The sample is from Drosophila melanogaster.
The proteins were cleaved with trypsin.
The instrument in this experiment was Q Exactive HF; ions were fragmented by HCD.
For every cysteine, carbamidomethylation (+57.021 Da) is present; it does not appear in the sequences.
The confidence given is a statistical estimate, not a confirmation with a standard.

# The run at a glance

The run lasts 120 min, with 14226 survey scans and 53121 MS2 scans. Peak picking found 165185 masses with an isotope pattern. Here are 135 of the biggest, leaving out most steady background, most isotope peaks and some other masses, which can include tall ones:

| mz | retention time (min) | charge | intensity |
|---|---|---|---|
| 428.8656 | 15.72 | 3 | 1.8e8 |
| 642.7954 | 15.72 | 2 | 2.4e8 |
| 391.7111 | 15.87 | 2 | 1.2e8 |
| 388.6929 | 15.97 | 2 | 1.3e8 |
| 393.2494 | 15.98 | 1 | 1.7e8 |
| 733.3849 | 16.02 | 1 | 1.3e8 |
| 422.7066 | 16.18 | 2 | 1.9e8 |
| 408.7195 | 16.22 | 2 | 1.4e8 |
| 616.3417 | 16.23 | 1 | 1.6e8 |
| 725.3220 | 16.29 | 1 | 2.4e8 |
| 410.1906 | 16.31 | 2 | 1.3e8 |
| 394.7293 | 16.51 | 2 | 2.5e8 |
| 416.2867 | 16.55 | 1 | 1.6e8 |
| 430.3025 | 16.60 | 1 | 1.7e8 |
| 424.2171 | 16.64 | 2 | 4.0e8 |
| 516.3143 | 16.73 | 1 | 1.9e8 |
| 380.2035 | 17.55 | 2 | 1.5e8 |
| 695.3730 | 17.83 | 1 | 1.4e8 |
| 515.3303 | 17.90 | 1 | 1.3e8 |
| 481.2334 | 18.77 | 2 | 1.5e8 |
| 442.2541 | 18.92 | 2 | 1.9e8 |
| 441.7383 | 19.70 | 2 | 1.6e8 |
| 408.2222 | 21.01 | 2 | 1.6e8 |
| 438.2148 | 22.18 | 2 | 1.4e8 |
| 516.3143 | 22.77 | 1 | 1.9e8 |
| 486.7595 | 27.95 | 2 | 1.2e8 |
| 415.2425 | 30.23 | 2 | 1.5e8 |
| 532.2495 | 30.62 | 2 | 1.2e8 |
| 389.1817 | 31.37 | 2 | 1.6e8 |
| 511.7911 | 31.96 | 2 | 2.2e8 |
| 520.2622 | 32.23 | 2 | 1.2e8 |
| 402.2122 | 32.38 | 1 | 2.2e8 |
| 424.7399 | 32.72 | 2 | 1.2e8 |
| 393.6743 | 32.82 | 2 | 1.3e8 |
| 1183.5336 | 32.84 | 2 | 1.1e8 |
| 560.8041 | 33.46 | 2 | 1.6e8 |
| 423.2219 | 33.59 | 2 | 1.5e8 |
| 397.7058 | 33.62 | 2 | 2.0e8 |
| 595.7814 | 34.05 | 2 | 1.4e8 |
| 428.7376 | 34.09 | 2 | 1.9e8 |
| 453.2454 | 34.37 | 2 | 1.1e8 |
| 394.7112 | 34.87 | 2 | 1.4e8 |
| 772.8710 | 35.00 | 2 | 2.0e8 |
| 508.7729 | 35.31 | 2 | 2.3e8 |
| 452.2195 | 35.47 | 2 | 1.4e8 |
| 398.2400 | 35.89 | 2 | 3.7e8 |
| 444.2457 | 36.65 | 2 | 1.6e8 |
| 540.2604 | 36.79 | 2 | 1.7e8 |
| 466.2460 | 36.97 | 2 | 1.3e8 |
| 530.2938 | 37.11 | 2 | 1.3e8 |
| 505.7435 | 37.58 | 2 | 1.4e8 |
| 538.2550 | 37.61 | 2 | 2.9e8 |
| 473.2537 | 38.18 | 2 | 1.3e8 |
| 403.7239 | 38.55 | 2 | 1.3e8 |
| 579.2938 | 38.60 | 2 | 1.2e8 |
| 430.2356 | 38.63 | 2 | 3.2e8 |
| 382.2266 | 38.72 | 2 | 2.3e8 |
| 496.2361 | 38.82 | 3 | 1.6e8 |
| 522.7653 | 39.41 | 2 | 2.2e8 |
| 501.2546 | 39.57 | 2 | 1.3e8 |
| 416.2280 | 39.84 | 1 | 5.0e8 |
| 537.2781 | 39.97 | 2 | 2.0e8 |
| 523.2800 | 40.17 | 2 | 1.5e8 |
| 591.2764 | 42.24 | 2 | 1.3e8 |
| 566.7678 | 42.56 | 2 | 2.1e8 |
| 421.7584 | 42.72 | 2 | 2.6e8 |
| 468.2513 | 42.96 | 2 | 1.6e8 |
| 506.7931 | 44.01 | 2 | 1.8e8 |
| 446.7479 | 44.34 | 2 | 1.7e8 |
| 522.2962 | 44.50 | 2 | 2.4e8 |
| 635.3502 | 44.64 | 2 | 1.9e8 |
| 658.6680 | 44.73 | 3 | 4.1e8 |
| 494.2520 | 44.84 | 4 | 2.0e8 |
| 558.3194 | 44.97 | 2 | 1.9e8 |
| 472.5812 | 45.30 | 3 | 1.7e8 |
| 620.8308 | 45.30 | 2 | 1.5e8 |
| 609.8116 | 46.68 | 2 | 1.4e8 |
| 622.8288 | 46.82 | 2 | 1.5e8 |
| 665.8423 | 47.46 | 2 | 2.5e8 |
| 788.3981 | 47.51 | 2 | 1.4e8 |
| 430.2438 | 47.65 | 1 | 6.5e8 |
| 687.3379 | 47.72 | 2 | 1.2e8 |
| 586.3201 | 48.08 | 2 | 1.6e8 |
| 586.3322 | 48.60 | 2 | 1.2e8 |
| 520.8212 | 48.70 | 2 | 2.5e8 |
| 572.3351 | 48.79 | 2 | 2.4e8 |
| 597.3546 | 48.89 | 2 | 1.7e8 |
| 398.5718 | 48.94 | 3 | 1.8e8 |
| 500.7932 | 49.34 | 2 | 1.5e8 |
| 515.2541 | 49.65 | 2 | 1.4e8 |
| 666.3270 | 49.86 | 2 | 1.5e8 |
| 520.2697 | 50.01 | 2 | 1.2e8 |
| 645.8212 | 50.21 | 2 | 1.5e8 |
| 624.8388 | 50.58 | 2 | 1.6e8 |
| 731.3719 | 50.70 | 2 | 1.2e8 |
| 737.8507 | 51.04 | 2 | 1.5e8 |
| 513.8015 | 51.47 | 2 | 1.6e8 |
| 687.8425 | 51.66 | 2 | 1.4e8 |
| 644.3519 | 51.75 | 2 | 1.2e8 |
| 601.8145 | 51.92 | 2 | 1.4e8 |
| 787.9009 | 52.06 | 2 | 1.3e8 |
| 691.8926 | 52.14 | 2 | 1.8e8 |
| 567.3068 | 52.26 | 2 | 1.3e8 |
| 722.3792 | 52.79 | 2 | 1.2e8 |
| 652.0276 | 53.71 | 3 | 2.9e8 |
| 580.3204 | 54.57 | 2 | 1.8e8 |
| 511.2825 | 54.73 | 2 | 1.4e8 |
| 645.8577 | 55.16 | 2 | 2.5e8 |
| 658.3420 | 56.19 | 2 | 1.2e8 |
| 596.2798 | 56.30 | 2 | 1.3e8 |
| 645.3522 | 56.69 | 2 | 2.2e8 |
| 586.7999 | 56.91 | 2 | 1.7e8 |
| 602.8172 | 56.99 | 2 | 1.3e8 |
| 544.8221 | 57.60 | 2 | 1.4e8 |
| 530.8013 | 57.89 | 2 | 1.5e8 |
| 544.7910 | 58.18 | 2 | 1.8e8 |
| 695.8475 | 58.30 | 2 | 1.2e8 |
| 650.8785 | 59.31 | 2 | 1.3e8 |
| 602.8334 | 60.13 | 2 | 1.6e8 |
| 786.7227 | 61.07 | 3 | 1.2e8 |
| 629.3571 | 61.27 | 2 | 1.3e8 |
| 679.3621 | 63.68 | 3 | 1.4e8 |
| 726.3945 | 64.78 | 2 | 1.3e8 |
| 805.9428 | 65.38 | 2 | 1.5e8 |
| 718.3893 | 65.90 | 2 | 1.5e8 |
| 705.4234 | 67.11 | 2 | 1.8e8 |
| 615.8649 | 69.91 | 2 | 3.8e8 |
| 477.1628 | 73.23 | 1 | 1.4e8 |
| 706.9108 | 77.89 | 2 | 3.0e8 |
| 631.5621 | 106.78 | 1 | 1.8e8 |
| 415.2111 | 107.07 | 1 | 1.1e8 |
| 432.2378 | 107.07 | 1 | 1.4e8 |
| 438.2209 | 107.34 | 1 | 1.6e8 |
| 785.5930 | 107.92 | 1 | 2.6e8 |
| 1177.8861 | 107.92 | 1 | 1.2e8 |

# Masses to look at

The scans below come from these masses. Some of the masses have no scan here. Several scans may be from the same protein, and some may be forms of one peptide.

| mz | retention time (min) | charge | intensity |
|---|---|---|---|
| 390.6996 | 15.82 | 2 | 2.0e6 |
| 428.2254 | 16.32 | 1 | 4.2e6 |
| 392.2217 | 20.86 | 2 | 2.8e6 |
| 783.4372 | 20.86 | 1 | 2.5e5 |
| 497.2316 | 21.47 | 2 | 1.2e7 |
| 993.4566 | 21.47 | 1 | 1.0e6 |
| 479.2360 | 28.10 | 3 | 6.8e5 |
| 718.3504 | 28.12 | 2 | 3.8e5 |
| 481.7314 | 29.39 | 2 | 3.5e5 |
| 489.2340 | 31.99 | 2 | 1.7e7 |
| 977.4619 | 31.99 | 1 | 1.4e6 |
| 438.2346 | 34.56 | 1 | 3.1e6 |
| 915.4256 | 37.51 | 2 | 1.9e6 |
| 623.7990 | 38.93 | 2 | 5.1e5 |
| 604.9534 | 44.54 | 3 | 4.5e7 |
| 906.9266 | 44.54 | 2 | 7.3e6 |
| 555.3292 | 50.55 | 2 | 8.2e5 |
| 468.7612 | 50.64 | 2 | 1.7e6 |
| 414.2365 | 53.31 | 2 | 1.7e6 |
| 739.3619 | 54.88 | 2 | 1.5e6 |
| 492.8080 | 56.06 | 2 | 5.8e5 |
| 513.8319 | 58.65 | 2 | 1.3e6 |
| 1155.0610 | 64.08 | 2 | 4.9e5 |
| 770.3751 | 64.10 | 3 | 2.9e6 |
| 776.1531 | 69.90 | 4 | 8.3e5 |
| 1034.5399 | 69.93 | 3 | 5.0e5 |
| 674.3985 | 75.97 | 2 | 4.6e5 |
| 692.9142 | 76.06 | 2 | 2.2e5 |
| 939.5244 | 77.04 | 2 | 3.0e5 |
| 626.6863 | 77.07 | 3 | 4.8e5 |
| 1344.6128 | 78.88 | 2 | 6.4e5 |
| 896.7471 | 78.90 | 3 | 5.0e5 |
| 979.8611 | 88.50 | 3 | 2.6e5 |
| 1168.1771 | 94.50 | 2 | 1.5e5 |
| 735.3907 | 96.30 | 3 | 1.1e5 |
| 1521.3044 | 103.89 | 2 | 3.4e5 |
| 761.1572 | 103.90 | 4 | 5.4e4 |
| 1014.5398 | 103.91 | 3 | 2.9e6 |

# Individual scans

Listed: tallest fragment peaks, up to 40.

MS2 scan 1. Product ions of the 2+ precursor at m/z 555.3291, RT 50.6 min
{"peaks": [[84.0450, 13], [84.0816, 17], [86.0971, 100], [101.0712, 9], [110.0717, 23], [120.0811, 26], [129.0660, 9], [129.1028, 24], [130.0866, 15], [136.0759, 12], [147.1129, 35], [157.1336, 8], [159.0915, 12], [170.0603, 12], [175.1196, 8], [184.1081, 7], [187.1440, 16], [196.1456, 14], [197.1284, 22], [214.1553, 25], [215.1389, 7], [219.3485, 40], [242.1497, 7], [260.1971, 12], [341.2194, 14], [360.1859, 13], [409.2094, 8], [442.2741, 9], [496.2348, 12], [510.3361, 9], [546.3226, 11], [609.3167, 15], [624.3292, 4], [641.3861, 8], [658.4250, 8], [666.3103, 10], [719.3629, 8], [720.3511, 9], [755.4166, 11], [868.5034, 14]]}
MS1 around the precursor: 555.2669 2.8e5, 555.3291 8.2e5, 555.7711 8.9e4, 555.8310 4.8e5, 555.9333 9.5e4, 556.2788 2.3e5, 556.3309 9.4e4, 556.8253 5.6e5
Ions assigned:
- 86.0971: immonium L/I
- 147.1129: y1
- 214.1553: a2
- 129.1028: y1-H2O
- 110.0717: immonium H
- 84.0816: immonium K-NH3
- 130.0866: y1-NH3
- 868.5034: y7
- 341.2194: int(ILN)
- 360.1859: b6-H2O++
- 84.0450: immonium Q-NH3
- 496.2348: int(LNMH)
- 260.1971: y2
- 546.3226: prec-H2O++
- 755.4166: y6
- 101.0712: a1
- 720.3511: b6-NH3
- 510.3361: y4
- 641.3861: y5
- 719.3629: b6-H2O
- 242.1497: b2
Possible peptides: {"QILNMHIIK": 0.99}

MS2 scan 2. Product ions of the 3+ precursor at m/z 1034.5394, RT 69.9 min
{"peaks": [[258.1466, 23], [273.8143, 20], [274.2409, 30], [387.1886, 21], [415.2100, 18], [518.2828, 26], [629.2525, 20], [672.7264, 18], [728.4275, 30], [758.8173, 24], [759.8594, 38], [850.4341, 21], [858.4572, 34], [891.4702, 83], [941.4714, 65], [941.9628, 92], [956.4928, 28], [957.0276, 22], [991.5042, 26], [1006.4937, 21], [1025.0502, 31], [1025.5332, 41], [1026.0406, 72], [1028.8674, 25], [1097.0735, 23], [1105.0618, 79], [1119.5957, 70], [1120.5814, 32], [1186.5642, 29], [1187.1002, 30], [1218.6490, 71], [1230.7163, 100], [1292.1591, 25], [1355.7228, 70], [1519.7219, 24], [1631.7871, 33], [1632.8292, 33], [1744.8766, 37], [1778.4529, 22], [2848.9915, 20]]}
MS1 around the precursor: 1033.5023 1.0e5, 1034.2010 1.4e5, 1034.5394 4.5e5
Ions assigned:
- 1105.0618: b19++
- 1218.6490: y10
- 1355.7228: y11
- 1119.5957: y9
- 941.4714: b16++
- 759.8594: b13++
- 1744.8766: b15
- 858.4572: b7
- 1631.7871: b14
- 728.4275: y6
- 518.2828: y4
- 258.1466: y2-H2O
- 387.1886: y3-H2O
Possible peptides: {"INVYRPDVECTNGIIHVIDYPLLEEK via the M+2 peak": 0.90}

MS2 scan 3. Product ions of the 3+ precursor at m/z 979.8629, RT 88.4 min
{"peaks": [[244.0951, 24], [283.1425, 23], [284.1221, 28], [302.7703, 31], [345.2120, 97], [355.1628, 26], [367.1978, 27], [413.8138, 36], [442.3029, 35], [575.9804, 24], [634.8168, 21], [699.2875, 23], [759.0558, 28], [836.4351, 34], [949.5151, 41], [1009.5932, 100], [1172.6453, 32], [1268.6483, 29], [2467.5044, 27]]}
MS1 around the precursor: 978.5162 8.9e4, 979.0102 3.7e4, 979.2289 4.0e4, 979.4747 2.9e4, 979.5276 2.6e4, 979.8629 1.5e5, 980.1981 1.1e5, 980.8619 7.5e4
Ions assigned:
- 1009.5932: y9
- 949.5151: b10
- 442.3029: y4
- 836.4351: b9
- 1172.6453: y10
- 1268.6483: b13
- 634.8168: b13++
Possible peptides: {"HPSLSTAAALGFDIIAAEYPELDLPVVK": 0.60}

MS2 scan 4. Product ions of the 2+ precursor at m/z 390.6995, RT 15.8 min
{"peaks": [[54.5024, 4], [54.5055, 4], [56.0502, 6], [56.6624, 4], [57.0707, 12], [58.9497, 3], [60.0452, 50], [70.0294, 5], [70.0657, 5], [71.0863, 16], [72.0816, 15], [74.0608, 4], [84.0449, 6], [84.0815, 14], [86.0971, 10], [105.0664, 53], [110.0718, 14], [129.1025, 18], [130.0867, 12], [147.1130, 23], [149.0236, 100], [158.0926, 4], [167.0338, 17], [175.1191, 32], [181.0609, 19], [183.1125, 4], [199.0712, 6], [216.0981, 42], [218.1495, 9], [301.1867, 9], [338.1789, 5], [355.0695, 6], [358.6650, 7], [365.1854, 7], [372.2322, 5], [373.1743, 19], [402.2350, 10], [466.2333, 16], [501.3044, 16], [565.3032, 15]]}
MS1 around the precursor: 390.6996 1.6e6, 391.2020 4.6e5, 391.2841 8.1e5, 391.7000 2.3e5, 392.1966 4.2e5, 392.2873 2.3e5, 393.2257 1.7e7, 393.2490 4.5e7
Ions assigned:
- 60.0452: a1
- 216.0981: b2
- 147.1130: y1
- 129.1025: y1-H2O
- 501.3044: y5-CH4SO
- 466.2333: y4
- 72.0816: immonium V
- 565.3032: y5
- 84.0815: immonium K-NH3
- 130.0867: y1-NH3
- 402.2350: y4-CH4SO
- 218.1495: y2
- 301.1867: y3-CH4SO
- 365.1854: y3
- 199.0712: b2-NH3
- 84.0449: immonium Q-NH3
- 338.1789: y6-H2O++
- 74.0608: immonium T
Possible peptides: {"SQVTM[Oxidation]AK": 0.99}

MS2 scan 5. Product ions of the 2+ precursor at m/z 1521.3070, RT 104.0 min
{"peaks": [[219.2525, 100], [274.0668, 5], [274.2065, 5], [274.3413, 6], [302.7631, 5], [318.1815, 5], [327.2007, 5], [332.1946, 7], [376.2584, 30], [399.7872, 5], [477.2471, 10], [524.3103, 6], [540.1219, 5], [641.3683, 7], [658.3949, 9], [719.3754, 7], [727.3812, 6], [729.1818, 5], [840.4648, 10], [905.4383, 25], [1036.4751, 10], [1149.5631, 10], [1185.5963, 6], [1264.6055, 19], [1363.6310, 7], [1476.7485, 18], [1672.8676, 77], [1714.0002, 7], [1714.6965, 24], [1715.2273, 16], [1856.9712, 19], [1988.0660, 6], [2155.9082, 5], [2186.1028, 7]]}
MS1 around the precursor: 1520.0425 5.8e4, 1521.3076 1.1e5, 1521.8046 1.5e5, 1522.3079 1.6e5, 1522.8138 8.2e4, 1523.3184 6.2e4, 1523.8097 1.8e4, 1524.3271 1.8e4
Ions assigned:
- 1672.8676: y15
- 905.4383: y8
- 1856.9712: y17
- 1264.6055: y11
- 1476.7485: y13
- 1036.4751: y9
- 1149.5631: y10
- 477.2471: y4
- 840.4648: b8-NH3
- 658.3949: b6
- 332.1946: b3
- 719.3754: y6
- 641.3683: b6-NH3
- 524.3103: int(PVIVD)
- 327.2007: int(LNV)
Possible peptides: {"LAFLNVQAAQEALPVIVDIMGEELGWSK": 0.90}

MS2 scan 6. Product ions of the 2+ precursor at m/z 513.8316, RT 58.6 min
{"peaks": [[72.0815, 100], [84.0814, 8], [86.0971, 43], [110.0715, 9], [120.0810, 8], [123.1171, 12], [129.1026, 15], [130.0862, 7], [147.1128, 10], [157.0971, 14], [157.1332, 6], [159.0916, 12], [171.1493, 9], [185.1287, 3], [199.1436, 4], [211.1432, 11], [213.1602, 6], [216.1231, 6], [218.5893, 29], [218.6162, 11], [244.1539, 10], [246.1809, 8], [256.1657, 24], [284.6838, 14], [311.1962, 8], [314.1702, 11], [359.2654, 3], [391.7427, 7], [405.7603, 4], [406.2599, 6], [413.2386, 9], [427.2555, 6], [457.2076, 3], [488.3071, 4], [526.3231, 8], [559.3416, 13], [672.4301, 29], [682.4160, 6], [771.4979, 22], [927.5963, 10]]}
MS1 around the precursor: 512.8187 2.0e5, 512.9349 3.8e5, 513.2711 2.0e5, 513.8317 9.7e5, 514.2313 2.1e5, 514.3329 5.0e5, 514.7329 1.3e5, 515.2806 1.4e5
Ions assigned:
- 72.0815: immonium V
- 86.0971: immonium L/I
- 672.4301: y6
- 256.1657: b3
- 771.4979: y7
- 129.1026: a2
- 157.0971: b2
- 559.3416: y5
- 314.1702: int(LAE)
- 927.5963: y9
- 147.1128: y1
- 171.1493: int(VV-CO)
- 413.2386: int(VLAE)
- 84.0814: immonium K-NH3
- 246.1809: y2
- 130.0862: y1-NH3
- 427.2555: int(LAEI)
- 157.1332: int(LA-CO)
- 213.1602: int(VL)
- 488.3071: y4
- 199.1436: int(VV)
- 359.2654: y3
- 185.1287: int(LA)
Possible peptides: {"VGVVLAEIVK": 0.99}

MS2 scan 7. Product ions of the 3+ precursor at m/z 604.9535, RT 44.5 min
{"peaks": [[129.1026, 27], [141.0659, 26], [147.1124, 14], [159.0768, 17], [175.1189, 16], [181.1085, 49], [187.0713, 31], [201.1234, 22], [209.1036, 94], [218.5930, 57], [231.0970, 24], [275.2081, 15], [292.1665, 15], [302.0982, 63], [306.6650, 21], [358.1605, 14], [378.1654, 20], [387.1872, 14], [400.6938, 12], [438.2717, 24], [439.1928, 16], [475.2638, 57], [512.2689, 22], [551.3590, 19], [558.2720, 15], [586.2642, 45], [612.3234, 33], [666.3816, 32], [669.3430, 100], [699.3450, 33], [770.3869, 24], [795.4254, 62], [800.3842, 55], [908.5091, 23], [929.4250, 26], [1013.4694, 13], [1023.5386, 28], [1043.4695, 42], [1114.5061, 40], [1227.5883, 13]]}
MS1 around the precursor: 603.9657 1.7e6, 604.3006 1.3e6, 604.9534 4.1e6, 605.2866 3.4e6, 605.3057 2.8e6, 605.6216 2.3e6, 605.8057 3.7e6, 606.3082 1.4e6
Ions assigned:
- 669.3430: y6
- 209.1036: b2
- 475.2638: y4
- 800.3842: y7
- 181.1085: a2
- 586.2642: b5
- 1043.4695: y9
- 1114.5061: y10
- 699.3450: b6
- 612.3234: y5
- 929.4250: y8
- 231.0970: int(TE)
- 770.3869: b7
- 306.6650: y5++
- 378.1654: int(TEF)
- 175.1189: y1
- 439.1928: b4
- 1013.4694: b9
- 1227.5883: y11
- 400.6938: y7++
Possible peptides: {"HATEFLANEMGHSVNR": 0.99}

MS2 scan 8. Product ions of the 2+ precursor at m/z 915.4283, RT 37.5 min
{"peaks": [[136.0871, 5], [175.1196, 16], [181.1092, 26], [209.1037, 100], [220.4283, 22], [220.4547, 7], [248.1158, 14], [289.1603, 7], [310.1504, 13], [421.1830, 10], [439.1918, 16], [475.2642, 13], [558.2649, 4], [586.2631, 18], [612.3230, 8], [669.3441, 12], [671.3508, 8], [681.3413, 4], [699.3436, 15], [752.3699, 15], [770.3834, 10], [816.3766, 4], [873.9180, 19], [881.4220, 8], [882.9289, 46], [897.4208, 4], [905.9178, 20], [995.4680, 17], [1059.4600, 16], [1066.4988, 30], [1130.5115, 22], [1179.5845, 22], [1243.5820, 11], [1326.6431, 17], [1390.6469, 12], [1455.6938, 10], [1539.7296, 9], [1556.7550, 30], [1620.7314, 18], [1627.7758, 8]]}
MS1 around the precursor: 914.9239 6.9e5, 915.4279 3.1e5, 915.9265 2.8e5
Ions assigned:
- 209.1037: b2
- 882.9289: prec-CH4SO++
- 1066.4988: y10-CH4SO
- 181.1092: a2
- 1130.5115: y10
- 1179.5845: y11-CH4SO
- 905.9178: prec-H2O++
- 586.2631: b5
- 1620.7314: y14
- 995.4680: b9-H2O
- 439.1918: b4
- 175.1196: y1
- 1059.4600: y9
- 699.3436: b6
- 752.3699: b7-H2O
- 475.2642: y4
- 310.1504: b3
- 669.3441: y6
- 1390.6469: y12
- 1243.5820: y11
- 1455.6938: y13-CH4SO
- 421.1830: b4-H2O
- 770.3834: b7
- 881.4220: y8-CH4SO
- 612.3230: y5
- 671.3508: a6
- 1627.7758: y15-CH4SO
- 289.1603: y2
- 816.3766: y7
- 681.3413: b6-H2O
- 558.2649: a5
Possible peptides: {"HATEFLANEM[Oxidation]GHSVNR via the M+1 peak": 0.99}

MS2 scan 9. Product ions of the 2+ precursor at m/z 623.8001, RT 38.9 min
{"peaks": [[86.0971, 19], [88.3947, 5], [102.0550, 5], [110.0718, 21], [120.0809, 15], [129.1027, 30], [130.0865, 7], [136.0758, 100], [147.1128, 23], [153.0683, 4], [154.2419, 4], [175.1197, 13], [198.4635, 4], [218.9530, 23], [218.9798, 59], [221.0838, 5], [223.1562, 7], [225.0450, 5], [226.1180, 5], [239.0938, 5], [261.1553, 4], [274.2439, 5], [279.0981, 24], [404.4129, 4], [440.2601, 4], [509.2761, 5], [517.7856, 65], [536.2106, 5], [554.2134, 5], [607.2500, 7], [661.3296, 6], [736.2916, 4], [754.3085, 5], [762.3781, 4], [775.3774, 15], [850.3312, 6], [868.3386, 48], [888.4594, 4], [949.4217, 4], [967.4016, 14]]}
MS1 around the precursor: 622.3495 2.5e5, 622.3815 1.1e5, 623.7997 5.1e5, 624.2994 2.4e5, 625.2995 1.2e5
Ions assigned: none
Possible peptides: no peptide assigned

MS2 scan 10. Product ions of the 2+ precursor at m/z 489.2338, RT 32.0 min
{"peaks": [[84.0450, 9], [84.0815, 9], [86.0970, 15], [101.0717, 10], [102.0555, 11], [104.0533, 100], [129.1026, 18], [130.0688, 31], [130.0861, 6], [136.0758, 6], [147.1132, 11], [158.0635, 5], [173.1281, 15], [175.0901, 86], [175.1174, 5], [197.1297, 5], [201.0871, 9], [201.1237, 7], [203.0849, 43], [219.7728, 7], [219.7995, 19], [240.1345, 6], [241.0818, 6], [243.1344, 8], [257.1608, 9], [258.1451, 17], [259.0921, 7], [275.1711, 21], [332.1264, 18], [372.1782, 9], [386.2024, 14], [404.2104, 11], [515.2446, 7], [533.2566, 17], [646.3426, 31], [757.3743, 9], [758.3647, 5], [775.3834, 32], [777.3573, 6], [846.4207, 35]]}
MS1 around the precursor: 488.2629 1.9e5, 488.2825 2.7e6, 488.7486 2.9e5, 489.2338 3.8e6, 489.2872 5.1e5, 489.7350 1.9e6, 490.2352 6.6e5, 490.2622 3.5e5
Ions assigned:
- 104.0533: immonium M
- 175.0901: a2
- 203.0849: b2
- 846.4207: y7
- 775.3834: y6
- 646.3426: y5
- 275.1711: y2
- 129.1026: y1-H2O
- 332.1264: b3
- 258.1451: y2-NH3
- 533.2566: y4
- 86.0970: immonium L/I
- 386.2024: y3-H2O
- 404.2104: y3
- 147.1132: y1
- 102.0555: immonium E
- 101.0717: immonium Q
- 757.3743: y6-H2O
- 84.0815: immonium K-NH3
- 201.0871: int(AE)
- 257.1608: y2-H2O
- 84.0450: immonium E-H2O
- 372.1782: int(ELE)
- 243.1344: int(EL)
- 515.2446: y4-H2O
- 259.0921: int(EE)
- 241.0818: int(EE-H2O)
- 130.0861: y1-NH3
Possible peptides: {"MAELEEQK": 0.99}

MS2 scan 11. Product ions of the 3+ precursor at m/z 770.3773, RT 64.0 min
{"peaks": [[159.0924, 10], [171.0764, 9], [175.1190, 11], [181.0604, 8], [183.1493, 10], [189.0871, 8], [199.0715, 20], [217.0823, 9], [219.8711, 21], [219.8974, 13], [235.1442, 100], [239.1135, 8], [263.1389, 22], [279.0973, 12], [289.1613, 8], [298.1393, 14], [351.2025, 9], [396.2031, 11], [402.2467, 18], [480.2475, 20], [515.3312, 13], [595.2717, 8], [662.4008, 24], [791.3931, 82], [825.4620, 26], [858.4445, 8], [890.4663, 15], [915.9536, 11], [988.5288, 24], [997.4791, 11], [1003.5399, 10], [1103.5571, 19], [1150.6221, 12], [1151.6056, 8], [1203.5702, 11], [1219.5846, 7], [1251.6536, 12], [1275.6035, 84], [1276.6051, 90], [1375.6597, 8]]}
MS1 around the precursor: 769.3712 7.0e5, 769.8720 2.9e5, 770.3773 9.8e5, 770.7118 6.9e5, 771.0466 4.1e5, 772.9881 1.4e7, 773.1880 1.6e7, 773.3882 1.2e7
Ions assigned:
- 791.3931: y7
- 480.2475: y4
- 199.0715: b2-H2O
- 890.4663: y8
- 298.1393: y5++
- 1251.6536: y11
- 1150.6221: y10
- 396.2031: y7++
- 915.9536: y17++
- 997.4791: y18++
- 1003.5399: y9
- 351.2025: y3
- 217.0823: b2
- 858.4445: y16++
- 189.0871: a2
- 595.2717: y5
Possible peptides: {"ESVYDAAGQHTFLVPVDEGFK": 0.99}
Another precursor seems to contribute: YVGDDYYFIINR/2 at m/z 769.37, with y1 175.1190, b2 263.1389, y2 289.1613, y3 402.2467, y4 515.3312, y5 662.4008, y6 825.4620, y7 988.5288, y8 1103.5571, y10 1275.6035

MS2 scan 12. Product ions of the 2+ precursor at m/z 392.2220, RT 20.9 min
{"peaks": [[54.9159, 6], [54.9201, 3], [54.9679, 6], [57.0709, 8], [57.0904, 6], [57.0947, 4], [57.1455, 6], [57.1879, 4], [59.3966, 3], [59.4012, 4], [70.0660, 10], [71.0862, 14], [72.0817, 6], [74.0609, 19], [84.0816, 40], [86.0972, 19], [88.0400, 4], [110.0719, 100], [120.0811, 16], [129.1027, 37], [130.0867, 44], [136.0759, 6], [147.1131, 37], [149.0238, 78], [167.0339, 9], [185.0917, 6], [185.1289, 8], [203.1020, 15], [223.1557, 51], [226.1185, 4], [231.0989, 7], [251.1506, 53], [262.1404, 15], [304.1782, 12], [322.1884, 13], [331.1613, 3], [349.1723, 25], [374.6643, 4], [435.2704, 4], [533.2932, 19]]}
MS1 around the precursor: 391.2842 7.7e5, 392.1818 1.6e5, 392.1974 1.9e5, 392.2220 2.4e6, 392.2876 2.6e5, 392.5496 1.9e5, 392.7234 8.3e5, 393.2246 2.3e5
Ions assigned:
- 110.0719: immonium H
- 251.1506: b2
- 223.1557: a2
- 130.0867: y1-NH3
- 84.0816: immonium K-NH3
- 129.1027: y1-H2O
- 147.1131: y1
- 349.1723: y3
- 86.0972: immonium L/I
- 533.2932: y5
- 262.1404: y2
- 322.1884: b3
- 304.1782: b3-H2O
- 185.1289: int(LA)
- 435.2704: b4
- 88.0400: immonium D
- 331.1613: y3-H2O
Possible peptides: {"HLAISDK": 0.99}

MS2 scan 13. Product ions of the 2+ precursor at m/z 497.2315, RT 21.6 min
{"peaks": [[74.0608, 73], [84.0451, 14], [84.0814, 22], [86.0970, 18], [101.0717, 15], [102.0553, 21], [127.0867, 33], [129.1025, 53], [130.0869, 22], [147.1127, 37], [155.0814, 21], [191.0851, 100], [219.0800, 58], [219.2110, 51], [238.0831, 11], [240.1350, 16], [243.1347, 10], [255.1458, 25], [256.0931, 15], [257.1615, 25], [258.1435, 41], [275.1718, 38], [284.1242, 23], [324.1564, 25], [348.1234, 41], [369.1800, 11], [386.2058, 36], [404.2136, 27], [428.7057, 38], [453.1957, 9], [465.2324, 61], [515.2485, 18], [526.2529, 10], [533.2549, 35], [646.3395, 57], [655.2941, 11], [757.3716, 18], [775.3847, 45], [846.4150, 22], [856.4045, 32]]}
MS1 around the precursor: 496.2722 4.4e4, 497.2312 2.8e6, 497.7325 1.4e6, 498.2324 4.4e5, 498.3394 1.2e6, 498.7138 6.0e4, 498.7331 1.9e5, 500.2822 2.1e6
Compared with scan 10, this peptide measures about 16.00 Da heavier. Recurring here: scan 10's y1, y2, y3, y4, y5, y6 and y7. Moved by the same mass: scan 10's b2 to 219.0800, b3 to 348.1234.
Ions assigned:
- 191.0851: a2
- 465.2324: prec-CH4SO++
- 219.0800: b2
- 646.3395: y5
- 129.1025: y1-H2O
- 775.3847: y6
- 348.1234: b3
- 258.1435: y2-NH3
- 275.1718: y2
- 147.1127: y1
- 386.2058: y3-H2O
- 533.2549: y4
- 404.2136: y3
- 257.1615: y2-H2O
- 284.1242: b3-CH4SO
- 84.0814: immonium K-NH3
- 846.4150: y7
- 130.0869: y1-NH3
- 155.0814: b2-CH4SO
- 102.0553: immonium E
- 515.2485: y4-H2O
- 86.0970: immonium L/I
- 757.3716: y6-H2O
- 101.0717: immonium Q
- 84.0451: immonium E-H2O
- 655.2941: b6-CH4SO
- 526.2529: b5-CH4SO
- 243.1347: int(EL)
Possible peptides: {"M[Oxidation]AELEEQK": 0.99}

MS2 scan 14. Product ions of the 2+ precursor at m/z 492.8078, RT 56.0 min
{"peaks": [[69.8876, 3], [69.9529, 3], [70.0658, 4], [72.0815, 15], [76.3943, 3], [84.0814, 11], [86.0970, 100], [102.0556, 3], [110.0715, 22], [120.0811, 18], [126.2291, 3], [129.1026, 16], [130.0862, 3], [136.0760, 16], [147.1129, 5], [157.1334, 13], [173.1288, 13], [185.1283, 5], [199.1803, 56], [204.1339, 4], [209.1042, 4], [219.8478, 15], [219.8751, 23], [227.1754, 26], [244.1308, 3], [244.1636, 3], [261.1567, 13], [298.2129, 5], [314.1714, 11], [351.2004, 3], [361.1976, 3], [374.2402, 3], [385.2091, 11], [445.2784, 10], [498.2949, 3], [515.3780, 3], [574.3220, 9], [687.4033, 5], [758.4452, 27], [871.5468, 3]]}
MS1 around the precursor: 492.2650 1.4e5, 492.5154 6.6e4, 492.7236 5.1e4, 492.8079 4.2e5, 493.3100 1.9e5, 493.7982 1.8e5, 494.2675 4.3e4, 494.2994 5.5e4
Ions assigned:
- 86.0970: immonium L/I
- 199.1803: a2
- 758.4452: y7
- 227.1754: b2
- 129.1026: y1-H2O
- 157.1334: int(LA-CO)
- 261.1567: y2
- 385.2091: int(ALEA)
- 314.1714: int(ALE)
- 84.0814: immonium K-NH3
- 445.2784: y4
- 574.3220: y5
- 185.1283: int(LA)
- 147.1129: y1
- 298.2129: b3
- 687.4033: y6
- 374.2402: y3
- 130.0862: y1-NH3
- 102.0556: immonium E
- 244.1308: y2-NH3
Possible peptides: {"LLALEALNK": 0.99}

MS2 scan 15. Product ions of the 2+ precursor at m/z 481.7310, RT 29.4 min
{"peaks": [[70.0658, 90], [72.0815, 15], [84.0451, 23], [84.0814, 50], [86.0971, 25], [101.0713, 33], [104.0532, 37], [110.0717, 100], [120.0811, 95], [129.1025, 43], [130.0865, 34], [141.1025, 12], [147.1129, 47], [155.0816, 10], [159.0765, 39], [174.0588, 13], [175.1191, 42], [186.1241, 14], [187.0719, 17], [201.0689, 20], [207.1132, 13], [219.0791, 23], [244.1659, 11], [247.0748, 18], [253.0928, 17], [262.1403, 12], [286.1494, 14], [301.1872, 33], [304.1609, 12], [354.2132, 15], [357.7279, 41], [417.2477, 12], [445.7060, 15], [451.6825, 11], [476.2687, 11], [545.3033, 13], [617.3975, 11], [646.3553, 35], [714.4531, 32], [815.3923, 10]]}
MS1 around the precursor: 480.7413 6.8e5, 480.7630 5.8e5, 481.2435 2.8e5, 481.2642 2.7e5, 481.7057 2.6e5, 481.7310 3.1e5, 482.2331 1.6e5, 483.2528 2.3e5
Ions assigned:
- 110.0717: immonium H
- 120.0811: immonium F
- 84.0814: immonium K-NH3
- 147.1129: y1
- 129.1025: y1-H2O
- 130.0865: y1-NH3
- 86.0971: immonium L/I
- 207.1132: a2
- 262.1403: y2
- 476.2687: y4
- 815.3923: y7
Possible peptides: {"FSDHTLDK": 0.99}

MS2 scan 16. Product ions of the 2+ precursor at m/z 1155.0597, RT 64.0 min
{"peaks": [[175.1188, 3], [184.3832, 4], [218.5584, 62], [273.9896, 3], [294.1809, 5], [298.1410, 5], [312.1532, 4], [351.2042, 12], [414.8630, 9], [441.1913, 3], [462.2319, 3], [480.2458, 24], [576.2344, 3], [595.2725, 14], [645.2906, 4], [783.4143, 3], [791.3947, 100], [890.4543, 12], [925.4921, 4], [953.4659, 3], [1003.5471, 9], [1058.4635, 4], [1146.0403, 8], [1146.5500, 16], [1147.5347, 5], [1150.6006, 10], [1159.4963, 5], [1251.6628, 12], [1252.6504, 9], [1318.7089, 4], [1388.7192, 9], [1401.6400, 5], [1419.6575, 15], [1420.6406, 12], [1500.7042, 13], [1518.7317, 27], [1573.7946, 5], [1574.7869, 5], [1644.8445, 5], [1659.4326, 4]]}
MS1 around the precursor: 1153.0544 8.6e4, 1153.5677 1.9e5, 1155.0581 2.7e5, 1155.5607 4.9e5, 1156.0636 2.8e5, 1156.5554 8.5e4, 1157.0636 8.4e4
The same neutral mass as scan 11, at another charge and at about the same time. The peaks in common include that scan's y3, y4, y5, y7, y8, y9, y10 and y11.
Ions assigned:
- 791.3947: y7
- 1518.7317: b14
- 480.2458: y4
- 1146.5500: prec-NH3++
- 1419.6575: b13
- 595.2725: y5
- 1500.7042: b14-H2O
- 890.4543: y8
- 351.2042: y3
- 1251.6628: y11
- 1150.6006: y10
- 1388.7192: y12
- 1003.5471: y9
- 1146.0403: prec-H2O++
- 1574.7869: y14 isotope
- 1159.4963: b11
- 1644.8445: y15
- 1573.7946: y14
- 1401.6400: b13-H2O
- 298.1410: b3-H2O
- 294.1809: y2
- 312.1532: int(PVD)
- 1058.4635: b10
- 645.2906: int(PVDEGF)
- 462.2319: y4-H2O
- 576.2344: b5-H2O
Possible peptides: {"ESVYDAAGQHTFLVPVDEGFK": 0.99}

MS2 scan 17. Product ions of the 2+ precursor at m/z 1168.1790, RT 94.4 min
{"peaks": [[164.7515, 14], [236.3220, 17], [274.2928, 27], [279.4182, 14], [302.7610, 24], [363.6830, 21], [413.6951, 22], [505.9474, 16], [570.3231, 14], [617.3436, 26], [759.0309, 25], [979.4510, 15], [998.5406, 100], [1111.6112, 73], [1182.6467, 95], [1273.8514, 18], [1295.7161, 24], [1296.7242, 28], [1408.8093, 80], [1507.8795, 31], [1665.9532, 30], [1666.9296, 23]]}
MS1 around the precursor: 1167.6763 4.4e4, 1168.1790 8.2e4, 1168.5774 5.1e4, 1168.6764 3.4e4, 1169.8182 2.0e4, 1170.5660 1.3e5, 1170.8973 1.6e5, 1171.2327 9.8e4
Ions assigned:
- 998.5406: y8
- 1182.6467: y10
- 1408.8093: y12
- 1111.6112: y9
- 1507.8795: y13
- 1665.9532: y15
- 1296.7242: y11 isotope
- 1295.7161: y11
Possible peptides: {"VAGTNLLSAVLIALPQDLLQER via the M+1 peak": 0.90}

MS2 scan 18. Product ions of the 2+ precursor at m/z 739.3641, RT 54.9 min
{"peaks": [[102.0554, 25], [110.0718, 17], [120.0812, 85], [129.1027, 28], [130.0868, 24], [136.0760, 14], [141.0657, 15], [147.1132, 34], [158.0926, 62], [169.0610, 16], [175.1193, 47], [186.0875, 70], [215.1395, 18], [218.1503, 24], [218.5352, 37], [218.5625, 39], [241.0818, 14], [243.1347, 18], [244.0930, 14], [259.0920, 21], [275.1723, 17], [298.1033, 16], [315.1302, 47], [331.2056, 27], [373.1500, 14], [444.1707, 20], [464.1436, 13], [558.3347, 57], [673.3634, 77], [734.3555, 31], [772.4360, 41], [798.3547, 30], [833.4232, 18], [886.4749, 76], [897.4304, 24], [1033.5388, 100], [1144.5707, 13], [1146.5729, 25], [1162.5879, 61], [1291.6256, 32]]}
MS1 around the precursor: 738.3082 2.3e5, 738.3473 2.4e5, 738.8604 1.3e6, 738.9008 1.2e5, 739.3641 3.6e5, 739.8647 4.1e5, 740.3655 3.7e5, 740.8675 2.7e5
Ions assigned:
- 1033.5388: y9
- 120.0812: immonium F
- 673.3634: y6
- 886.4749: y8
- 186.0875: b2
- 158.0926: a2
- 1162.5879: y10
- 558.3347: y5
- 315.1302: b3
- 175.1193: y1
- 772.4360: y7
- 1291.6256: y11
- 331.2056: y3
- 102.0554: immonium E
- 259.0920: int(EE)
- 444.1707: b4
- 169.0610: b2-NH3
- 298.1033: b3-NH3
- 241.0818: int(EE-H2O)
- 1144.5707: y10-H2O
Possible peptides: {"NAEEFNVDNIGVR via the M+1 peak": 0.99}

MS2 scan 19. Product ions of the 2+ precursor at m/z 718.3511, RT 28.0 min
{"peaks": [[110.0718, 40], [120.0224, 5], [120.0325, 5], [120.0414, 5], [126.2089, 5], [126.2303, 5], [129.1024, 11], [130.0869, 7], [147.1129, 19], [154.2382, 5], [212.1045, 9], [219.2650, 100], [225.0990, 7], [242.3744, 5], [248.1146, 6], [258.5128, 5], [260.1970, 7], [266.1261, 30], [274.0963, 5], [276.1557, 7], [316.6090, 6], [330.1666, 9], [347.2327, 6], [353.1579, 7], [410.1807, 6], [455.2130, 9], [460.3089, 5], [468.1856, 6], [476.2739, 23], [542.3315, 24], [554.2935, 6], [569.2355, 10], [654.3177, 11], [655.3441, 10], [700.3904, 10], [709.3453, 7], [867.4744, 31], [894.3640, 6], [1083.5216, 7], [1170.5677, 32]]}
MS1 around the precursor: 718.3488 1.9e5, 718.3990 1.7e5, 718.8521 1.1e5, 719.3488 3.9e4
Ions assigned:
- 110.0718: immonium H
- 1170.5677: y11
- 867.4744: y8
- 266.1261: b3
- 542.3315: y5
- 147.1129: y1
- 129.1024: y1-H2O
- 654.3177: y12++
- 569.2355: b6
- 212.1045: int(PN)
- 130.0869: y1-NH3
- 709.3453: prec-H2O++
- 260.1970: y2
- 1083.5216: y10
- 353.1579: b4
- 225.0990: int(HS)
- 248.1146: b3-H2O
- 894.3640: b9
- 468.1856: b5
Possible peptides: {"AGHSDTPNNPNALK": 0.99}

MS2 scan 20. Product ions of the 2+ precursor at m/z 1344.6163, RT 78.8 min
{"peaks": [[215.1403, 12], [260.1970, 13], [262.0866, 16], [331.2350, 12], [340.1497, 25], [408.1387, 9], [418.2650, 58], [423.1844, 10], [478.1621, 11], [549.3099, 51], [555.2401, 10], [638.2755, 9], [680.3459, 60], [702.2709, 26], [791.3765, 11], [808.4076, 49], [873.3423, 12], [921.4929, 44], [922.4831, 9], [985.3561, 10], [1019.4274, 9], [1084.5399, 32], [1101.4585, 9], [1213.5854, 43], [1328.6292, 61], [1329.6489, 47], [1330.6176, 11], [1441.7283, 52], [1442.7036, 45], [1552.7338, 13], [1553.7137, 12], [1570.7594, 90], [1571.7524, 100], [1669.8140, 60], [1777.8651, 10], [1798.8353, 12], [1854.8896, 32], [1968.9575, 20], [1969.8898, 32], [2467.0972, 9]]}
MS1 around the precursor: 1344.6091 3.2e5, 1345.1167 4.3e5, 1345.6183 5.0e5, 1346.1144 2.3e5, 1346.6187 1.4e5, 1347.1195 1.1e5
Ions assigned:
- 1571.7524: y13 isotope
- 1570.7594: y13
- 1328.6292: y11
- 680.3459: y6
- 1669.8140: y14
- 418.2650: y4
- 1441.7283: y12
- 549.3099: y5
- 808.4076: y7
- 921.4929: y8
- 1213.5854: y10
- 1854.8896: y16
- 1084.5399: y9
- 702.2709: b6-H2O
- 340.1497: b3-H2O
- 1968.9575: y17
- 262.0866: int(NM[Oxidation])
- 1552.7338: y13-H2O
- 260.1970: y2
- 1553.7137: y13-NH3
- 873.3423: b8-H2O
- 331.2350: y3
- 215.1403: a2
- 791.3765: y7-NH3
- 478.1621: int(DTNM[Oxidation])
- 555.2401: b5-H2O
- 1019.4274: b9
- 1101.4585: b10-NH3
- 408.1387: int(DEY)
Possible peptides: {"EIDTNM[Oxidation]NGQVELDEYLQMMSAIK": 0.99}

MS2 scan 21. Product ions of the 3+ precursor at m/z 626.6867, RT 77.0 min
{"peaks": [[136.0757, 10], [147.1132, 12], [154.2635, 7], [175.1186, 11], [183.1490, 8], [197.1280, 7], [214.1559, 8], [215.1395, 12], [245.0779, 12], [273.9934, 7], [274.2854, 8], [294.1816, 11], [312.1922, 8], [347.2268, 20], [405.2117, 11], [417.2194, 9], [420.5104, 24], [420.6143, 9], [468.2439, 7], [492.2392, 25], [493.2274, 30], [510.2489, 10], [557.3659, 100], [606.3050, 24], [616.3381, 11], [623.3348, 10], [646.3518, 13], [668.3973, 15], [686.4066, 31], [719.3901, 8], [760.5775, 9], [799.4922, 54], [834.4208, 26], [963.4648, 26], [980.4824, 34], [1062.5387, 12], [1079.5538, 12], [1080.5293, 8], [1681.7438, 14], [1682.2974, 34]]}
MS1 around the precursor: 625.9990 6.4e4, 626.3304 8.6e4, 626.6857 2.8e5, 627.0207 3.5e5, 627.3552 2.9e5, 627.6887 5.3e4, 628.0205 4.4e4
Ions assigned:
- 557.3659: y5
- 799.4922: y7
- 980.4824: b8
- 686.4066: y6
- 493.2274: b4-NH3
- 834.4208: b7-NH3
- 963.4648: b8-NH3
- 492.2392: b4-H2O
- 606.3050: b5-NH3
- 347.2268: y3
- 668.3973: y6-H2O
- 1062.5387: b9-NH3
- 215.1395: int(LT)
- 245.0779: int(DE)
- 1079.5538: b9
- 147.1132: y1
- 294.1816: int(PLT-H2O)
- 510.2489: b4
- 623.3348: b5
- 417.2194: b7-H2O++
- 312.1922: int(PLT)
- 214.1559: a2
- 719.3901: b6-NH3
- 197.1280: int(LT-H2O)
Possible peptides: {"QIMHIIDEVLEPLTVK": 0.99}

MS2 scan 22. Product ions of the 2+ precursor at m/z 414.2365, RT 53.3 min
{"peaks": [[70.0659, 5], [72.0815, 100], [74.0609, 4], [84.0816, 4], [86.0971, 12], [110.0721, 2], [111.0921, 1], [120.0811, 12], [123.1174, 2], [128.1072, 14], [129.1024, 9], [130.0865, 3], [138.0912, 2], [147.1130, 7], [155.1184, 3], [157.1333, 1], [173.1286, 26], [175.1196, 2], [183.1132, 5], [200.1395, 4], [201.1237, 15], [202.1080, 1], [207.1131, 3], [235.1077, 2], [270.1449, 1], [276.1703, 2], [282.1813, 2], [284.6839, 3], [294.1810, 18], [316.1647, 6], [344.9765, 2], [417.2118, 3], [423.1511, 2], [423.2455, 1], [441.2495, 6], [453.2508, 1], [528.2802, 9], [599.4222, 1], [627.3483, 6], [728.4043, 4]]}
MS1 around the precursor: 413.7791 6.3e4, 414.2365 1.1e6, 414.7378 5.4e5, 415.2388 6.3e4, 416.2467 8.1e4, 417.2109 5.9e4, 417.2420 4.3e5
Ions assigned:
- 72.0815: immonium V
- 173.1286: a2
- 294.1810: y2
- 201.1237: b2
- 120.0811: immonium F
- 528.2802: y4
- 129.1024: y1-H2O
- 147.1130: y1
- 441.2495: y3
- 627.3483: y5
- 183.1132: b2-H2O
- 84.0816: immonium K-NH3
- 74.0609: immonium T
- 728.4043: y6
- 130.0865: y1-NH3
- 207.1131: int(SF-CO)
- 276.1703: y2-H2O
- 282.1813: b3-H2O
- 235.1077: int(SF)
Possible peptides: {"VTVSFFK": 0.99}

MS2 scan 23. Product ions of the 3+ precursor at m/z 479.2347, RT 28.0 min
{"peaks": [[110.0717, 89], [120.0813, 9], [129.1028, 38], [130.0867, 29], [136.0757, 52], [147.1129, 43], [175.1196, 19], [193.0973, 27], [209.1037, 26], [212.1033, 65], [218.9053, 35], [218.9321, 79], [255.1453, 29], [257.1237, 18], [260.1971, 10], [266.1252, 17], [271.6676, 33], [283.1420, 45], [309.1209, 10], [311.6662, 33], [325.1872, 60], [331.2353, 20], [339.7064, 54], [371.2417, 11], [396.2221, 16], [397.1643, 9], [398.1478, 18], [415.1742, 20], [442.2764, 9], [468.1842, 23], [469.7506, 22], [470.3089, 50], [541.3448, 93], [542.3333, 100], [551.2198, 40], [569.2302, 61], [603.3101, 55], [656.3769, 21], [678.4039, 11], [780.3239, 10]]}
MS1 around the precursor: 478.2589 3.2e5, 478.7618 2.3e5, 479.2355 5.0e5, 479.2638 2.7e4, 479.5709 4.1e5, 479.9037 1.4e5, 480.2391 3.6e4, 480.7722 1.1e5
The same neutral mass as scan 19, at another charge and at about the same time. Recurring here: that scan's b3, b5, b6, y1, y2 and y5.
Ions assigned:
- 542.3333: y5
- 110.0717: immonium H
- 569.2302: b6
- 283.1420: int(PNA)
- 147.1129: y1
- 551.2198: b6-H2O
- 129.1028: y1-H2O
- 271.6676: y5++
- 130.0867: y1-NH3
- 468.1842: b5
- 656.3769: y6
- 331.2353: y3
- 266.1252: b3
- 396.2221: int(PNAL)
- 260.1971: y2
- 780.3239: b8
Possible peptides: {"AGHSDTPNNPNALK": 0.99}

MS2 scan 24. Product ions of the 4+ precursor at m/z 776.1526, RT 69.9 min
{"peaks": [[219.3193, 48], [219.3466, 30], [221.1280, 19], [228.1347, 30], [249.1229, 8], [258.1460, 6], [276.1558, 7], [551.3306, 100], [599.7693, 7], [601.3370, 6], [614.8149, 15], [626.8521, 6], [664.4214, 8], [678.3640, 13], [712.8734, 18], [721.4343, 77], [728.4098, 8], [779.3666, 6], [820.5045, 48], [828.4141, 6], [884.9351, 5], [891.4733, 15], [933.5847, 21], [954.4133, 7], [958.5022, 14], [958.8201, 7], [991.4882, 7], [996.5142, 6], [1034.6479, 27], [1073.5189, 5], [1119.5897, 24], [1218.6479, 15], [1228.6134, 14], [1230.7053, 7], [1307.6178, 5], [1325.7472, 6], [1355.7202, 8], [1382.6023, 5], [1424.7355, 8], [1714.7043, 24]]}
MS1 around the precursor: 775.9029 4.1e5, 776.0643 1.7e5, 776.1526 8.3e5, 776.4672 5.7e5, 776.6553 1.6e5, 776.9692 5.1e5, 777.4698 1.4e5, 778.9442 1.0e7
Ions assigned:
- 228.1347: b2
- 1119.5897: y9
- 1218.6479: y10
- 891.4733: y7
- 958.5022: y24+++
- 678.3640: y11++
- 728.4098: y6
- 1355.7202: y11
- 276.1558: y2
- 991.4882: b17++
- 258.1460: y2-H2O
- 996.5142: y25+++
Possible peptides: {"INVYRPDVECTN[Deamidated]GIIHVIDYPLLEEK via the M+1 peak": 0.45, "INVYRPDVECTNGIIHVIDYPLLEEK via the M+2 peak": 0.30, "IN[Deamidated]VYRPDVECTNGIIHVIDYPLLEEK via the M+1 peak": 0.15}

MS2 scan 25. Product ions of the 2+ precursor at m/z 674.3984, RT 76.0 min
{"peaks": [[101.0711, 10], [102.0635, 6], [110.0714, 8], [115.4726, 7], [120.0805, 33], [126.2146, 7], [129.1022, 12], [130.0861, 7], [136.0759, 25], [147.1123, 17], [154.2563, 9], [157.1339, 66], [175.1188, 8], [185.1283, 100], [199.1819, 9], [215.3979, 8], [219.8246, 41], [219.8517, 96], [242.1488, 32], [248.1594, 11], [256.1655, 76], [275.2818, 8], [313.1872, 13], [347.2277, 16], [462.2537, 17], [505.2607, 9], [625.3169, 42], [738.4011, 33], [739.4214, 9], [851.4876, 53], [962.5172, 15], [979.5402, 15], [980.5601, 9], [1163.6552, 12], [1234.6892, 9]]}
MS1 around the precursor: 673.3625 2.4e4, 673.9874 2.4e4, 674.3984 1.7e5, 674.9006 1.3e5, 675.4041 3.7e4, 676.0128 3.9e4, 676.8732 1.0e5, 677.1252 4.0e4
Ions assigned:
- 185.1283: b2
- 256.1655: b3
- 157.1339: a2
- 851.4876: y7
- 625.3169: y5
- 738.4011: y6
- 242.1488: int(LQ)
- 136.0759: immonium Y
- 462.2537: y4
- 147.1123: y1
- 347.2277: y3
- 962.5172: y8-NH3
- 979.5402: y8
- 313.1872: int(ALQ)
- 129.1022: y1-H2O
- 1163.6552: y10
- 248.1594: y2
- 101.0711: immonium Q
- 1234.6892: y11
- 505.2607: int(LLYD)
- 130.0861: y1-NH3
Possible peptides: {"IAALQLLYDVTK": 0.99}

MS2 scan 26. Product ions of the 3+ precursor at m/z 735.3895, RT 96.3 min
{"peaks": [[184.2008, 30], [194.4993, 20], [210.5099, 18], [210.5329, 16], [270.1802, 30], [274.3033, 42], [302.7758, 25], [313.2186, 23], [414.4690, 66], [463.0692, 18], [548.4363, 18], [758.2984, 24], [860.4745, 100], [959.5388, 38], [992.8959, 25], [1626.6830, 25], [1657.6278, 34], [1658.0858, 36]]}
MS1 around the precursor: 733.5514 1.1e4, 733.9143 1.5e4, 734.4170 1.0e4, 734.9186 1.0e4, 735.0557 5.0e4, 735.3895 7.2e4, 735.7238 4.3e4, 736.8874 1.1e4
Ions assigned:
- 860.4745: y8
- 959.5388: y9
- 270.1802: b3
Possible peptides: {"GLVVAGFDEAADVVGDLSDLLK via the M+1 peak": 0.60}

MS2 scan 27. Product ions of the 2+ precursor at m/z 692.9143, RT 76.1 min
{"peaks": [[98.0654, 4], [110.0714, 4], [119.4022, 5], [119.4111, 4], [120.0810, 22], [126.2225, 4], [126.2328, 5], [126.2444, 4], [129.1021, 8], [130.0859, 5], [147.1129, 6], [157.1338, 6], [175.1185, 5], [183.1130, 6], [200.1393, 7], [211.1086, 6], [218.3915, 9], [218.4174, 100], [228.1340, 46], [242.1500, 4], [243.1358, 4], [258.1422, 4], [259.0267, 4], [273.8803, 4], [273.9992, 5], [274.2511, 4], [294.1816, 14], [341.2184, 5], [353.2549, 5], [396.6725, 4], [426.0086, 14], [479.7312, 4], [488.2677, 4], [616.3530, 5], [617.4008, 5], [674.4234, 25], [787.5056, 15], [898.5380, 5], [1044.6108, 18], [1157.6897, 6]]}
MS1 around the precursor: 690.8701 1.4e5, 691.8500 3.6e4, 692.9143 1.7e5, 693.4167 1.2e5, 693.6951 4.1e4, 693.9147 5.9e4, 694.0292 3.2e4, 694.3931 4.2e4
Ions assigned:
- 228.1340: b2
- 674.4234: y6
- 120.0810: immonium F
- 1044.6108: y9
- 787.5056: y7
- 294.1816: y2
- 129.1021: y1-H2O
- 200.1393: a2
- 1157.6897: y10
- 211.1086: b2-NH3
- 147.1129: y1
- 341.2184: b3
- 617.4008: y5
- 130.0859: y1-NH3
- 898.5380: y8-NH3
- 243.1358: int(IE)
- 242.1500: int(QL)
Possible peptides: {"LNIEQLGPLLFK": 0.99}

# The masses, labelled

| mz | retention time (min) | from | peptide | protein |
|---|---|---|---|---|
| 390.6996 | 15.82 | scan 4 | SQVTM[Oxidation]AK | Fas1 |
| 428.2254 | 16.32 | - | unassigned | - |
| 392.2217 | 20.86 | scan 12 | HLAISDK | Fas1 |
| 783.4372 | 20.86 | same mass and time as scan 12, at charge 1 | HLAISDK | Fas1 |
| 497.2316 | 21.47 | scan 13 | M[Oxidation]AELEEQK | Gpo1 |
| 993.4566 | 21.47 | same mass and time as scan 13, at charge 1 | M[Oxidation]AELEEQK | Gpo1 |
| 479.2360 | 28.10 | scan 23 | AGHSDTPNNPNALK | Fas1 |
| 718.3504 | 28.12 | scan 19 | AGHSDTPNNPNALK | Fas1 |
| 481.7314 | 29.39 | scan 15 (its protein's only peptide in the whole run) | FSDHTLDK | trc (rests on one peptide) |
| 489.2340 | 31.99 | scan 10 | MAELEEQK | Gpo1 |
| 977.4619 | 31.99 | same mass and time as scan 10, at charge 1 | MAELEEQK | Gpo1 |
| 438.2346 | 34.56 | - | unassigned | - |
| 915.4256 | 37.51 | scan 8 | HATEFLANEM[Oxidation]GHSVNR via the M+1 peak | Gpo1 |
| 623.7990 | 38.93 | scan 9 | unassigned | - |
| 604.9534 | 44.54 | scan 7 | HATEFLANEMGHSVNR | Gpo1 |
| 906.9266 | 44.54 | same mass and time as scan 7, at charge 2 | HATEFLANEMGHSVNR | Gpo1 |
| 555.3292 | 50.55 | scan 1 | QILNMHIIK | Fas1 |
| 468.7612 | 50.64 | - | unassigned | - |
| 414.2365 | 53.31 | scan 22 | VTVSFFK | Fas1 |
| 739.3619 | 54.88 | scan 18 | NAEEFNVDNIGVR via the M+1 peak | Fas1 |
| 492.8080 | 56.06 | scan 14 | LLALEALNK | Mms19 |
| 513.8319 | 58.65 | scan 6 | VGVVLAEIVK | Fas1 |
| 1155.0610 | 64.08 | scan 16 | ESVYDAAGQHTFLVPVDEGFK | Fas1 |
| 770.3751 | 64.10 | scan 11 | ESVYDAAGQHTFLVPVDEGFK | Fas1 |
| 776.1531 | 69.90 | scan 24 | INVYRPDVECTN[Deamidated]GIIHVIDYPLLEEK via the M+1 peak (uncertain) | Fas1 |
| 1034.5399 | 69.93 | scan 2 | INVYRPDVECTNGIIHVIDYPLLEEK via the M+2 peak | Fas1 |
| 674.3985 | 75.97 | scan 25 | IAALQLLYDVTK | Mms19 |
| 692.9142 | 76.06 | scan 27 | LNIEQLGPLLFK | Mms19 |
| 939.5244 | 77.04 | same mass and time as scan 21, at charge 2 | QIMHIIDEVLEPLTVK | Fas1 |
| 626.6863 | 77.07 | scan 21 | QIMHIIDEVLEPLTVK | Fas1 |
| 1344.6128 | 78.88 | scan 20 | EIDTNM[Oxidation]NGQVELDEYLQMMSAIK | Gpo1 |
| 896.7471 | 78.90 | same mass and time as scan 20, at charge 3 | EIDTNM[Oxidation]NGQVELDEYLQMMSAIK | Gpo1 |
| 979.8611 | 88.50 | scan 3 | HPSLSTAAALGFDIIAAEYPELDLPVVK (uncertain) | Mms19, if the peptide is right |
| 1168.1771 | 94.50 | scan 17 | VAGTNLLSAVLIALPQDLLQER via the M+1 peak | Mms19 |
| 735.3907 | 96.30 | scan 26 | GLVVAGFDEAADVVGDLSDLLK via the M+1 peak (uncertain) | Mms19, if the peptide is right |
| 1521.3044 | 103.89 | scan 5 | LAFLNVQAAQEALPVIVDIMGEELGWSK | Gpo1 |
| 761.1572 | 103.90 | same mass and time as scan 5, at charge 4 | LAFLNVQAAQEALPVIVDIMGEELGWSK | Gpo1 |
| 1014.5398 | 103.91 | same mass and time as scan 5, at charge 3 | LAFLNVQAAQEALPVIVDIMGEELGWSK | Gpo1 |

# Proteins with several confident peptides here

- Scans 1, 2, 4, 6, 11, 12, 16, 18, 19, 21, 22, 23 and 24: 10 peptides of Fasciclin-1 (Fas1, P10674). These scans cover residues 135-164, 168-180, 184-190, 192-212, 257-263, 284-293, 384-392, 543-549 and 595-620 of its 652 residues.
- Scans 5, 7, 8, 10, 13 and 20: 4 peptides of Glycerol-3-phosphate dehydrogenase (Gpo1, Q7K569). These scans cover residues 553-580, 589-604, 665-687 and 699-706 of its 724 residues.
- Scans 14, 17, 25 and 27: 4 peptides of MMS19 nucleotide excision repair protein (Mms19, Q95U54). These scans cover residues 57-78, 564-572, 833-844 and 900-911 of its 959 residues. Scans 3 and 26 may belong here too.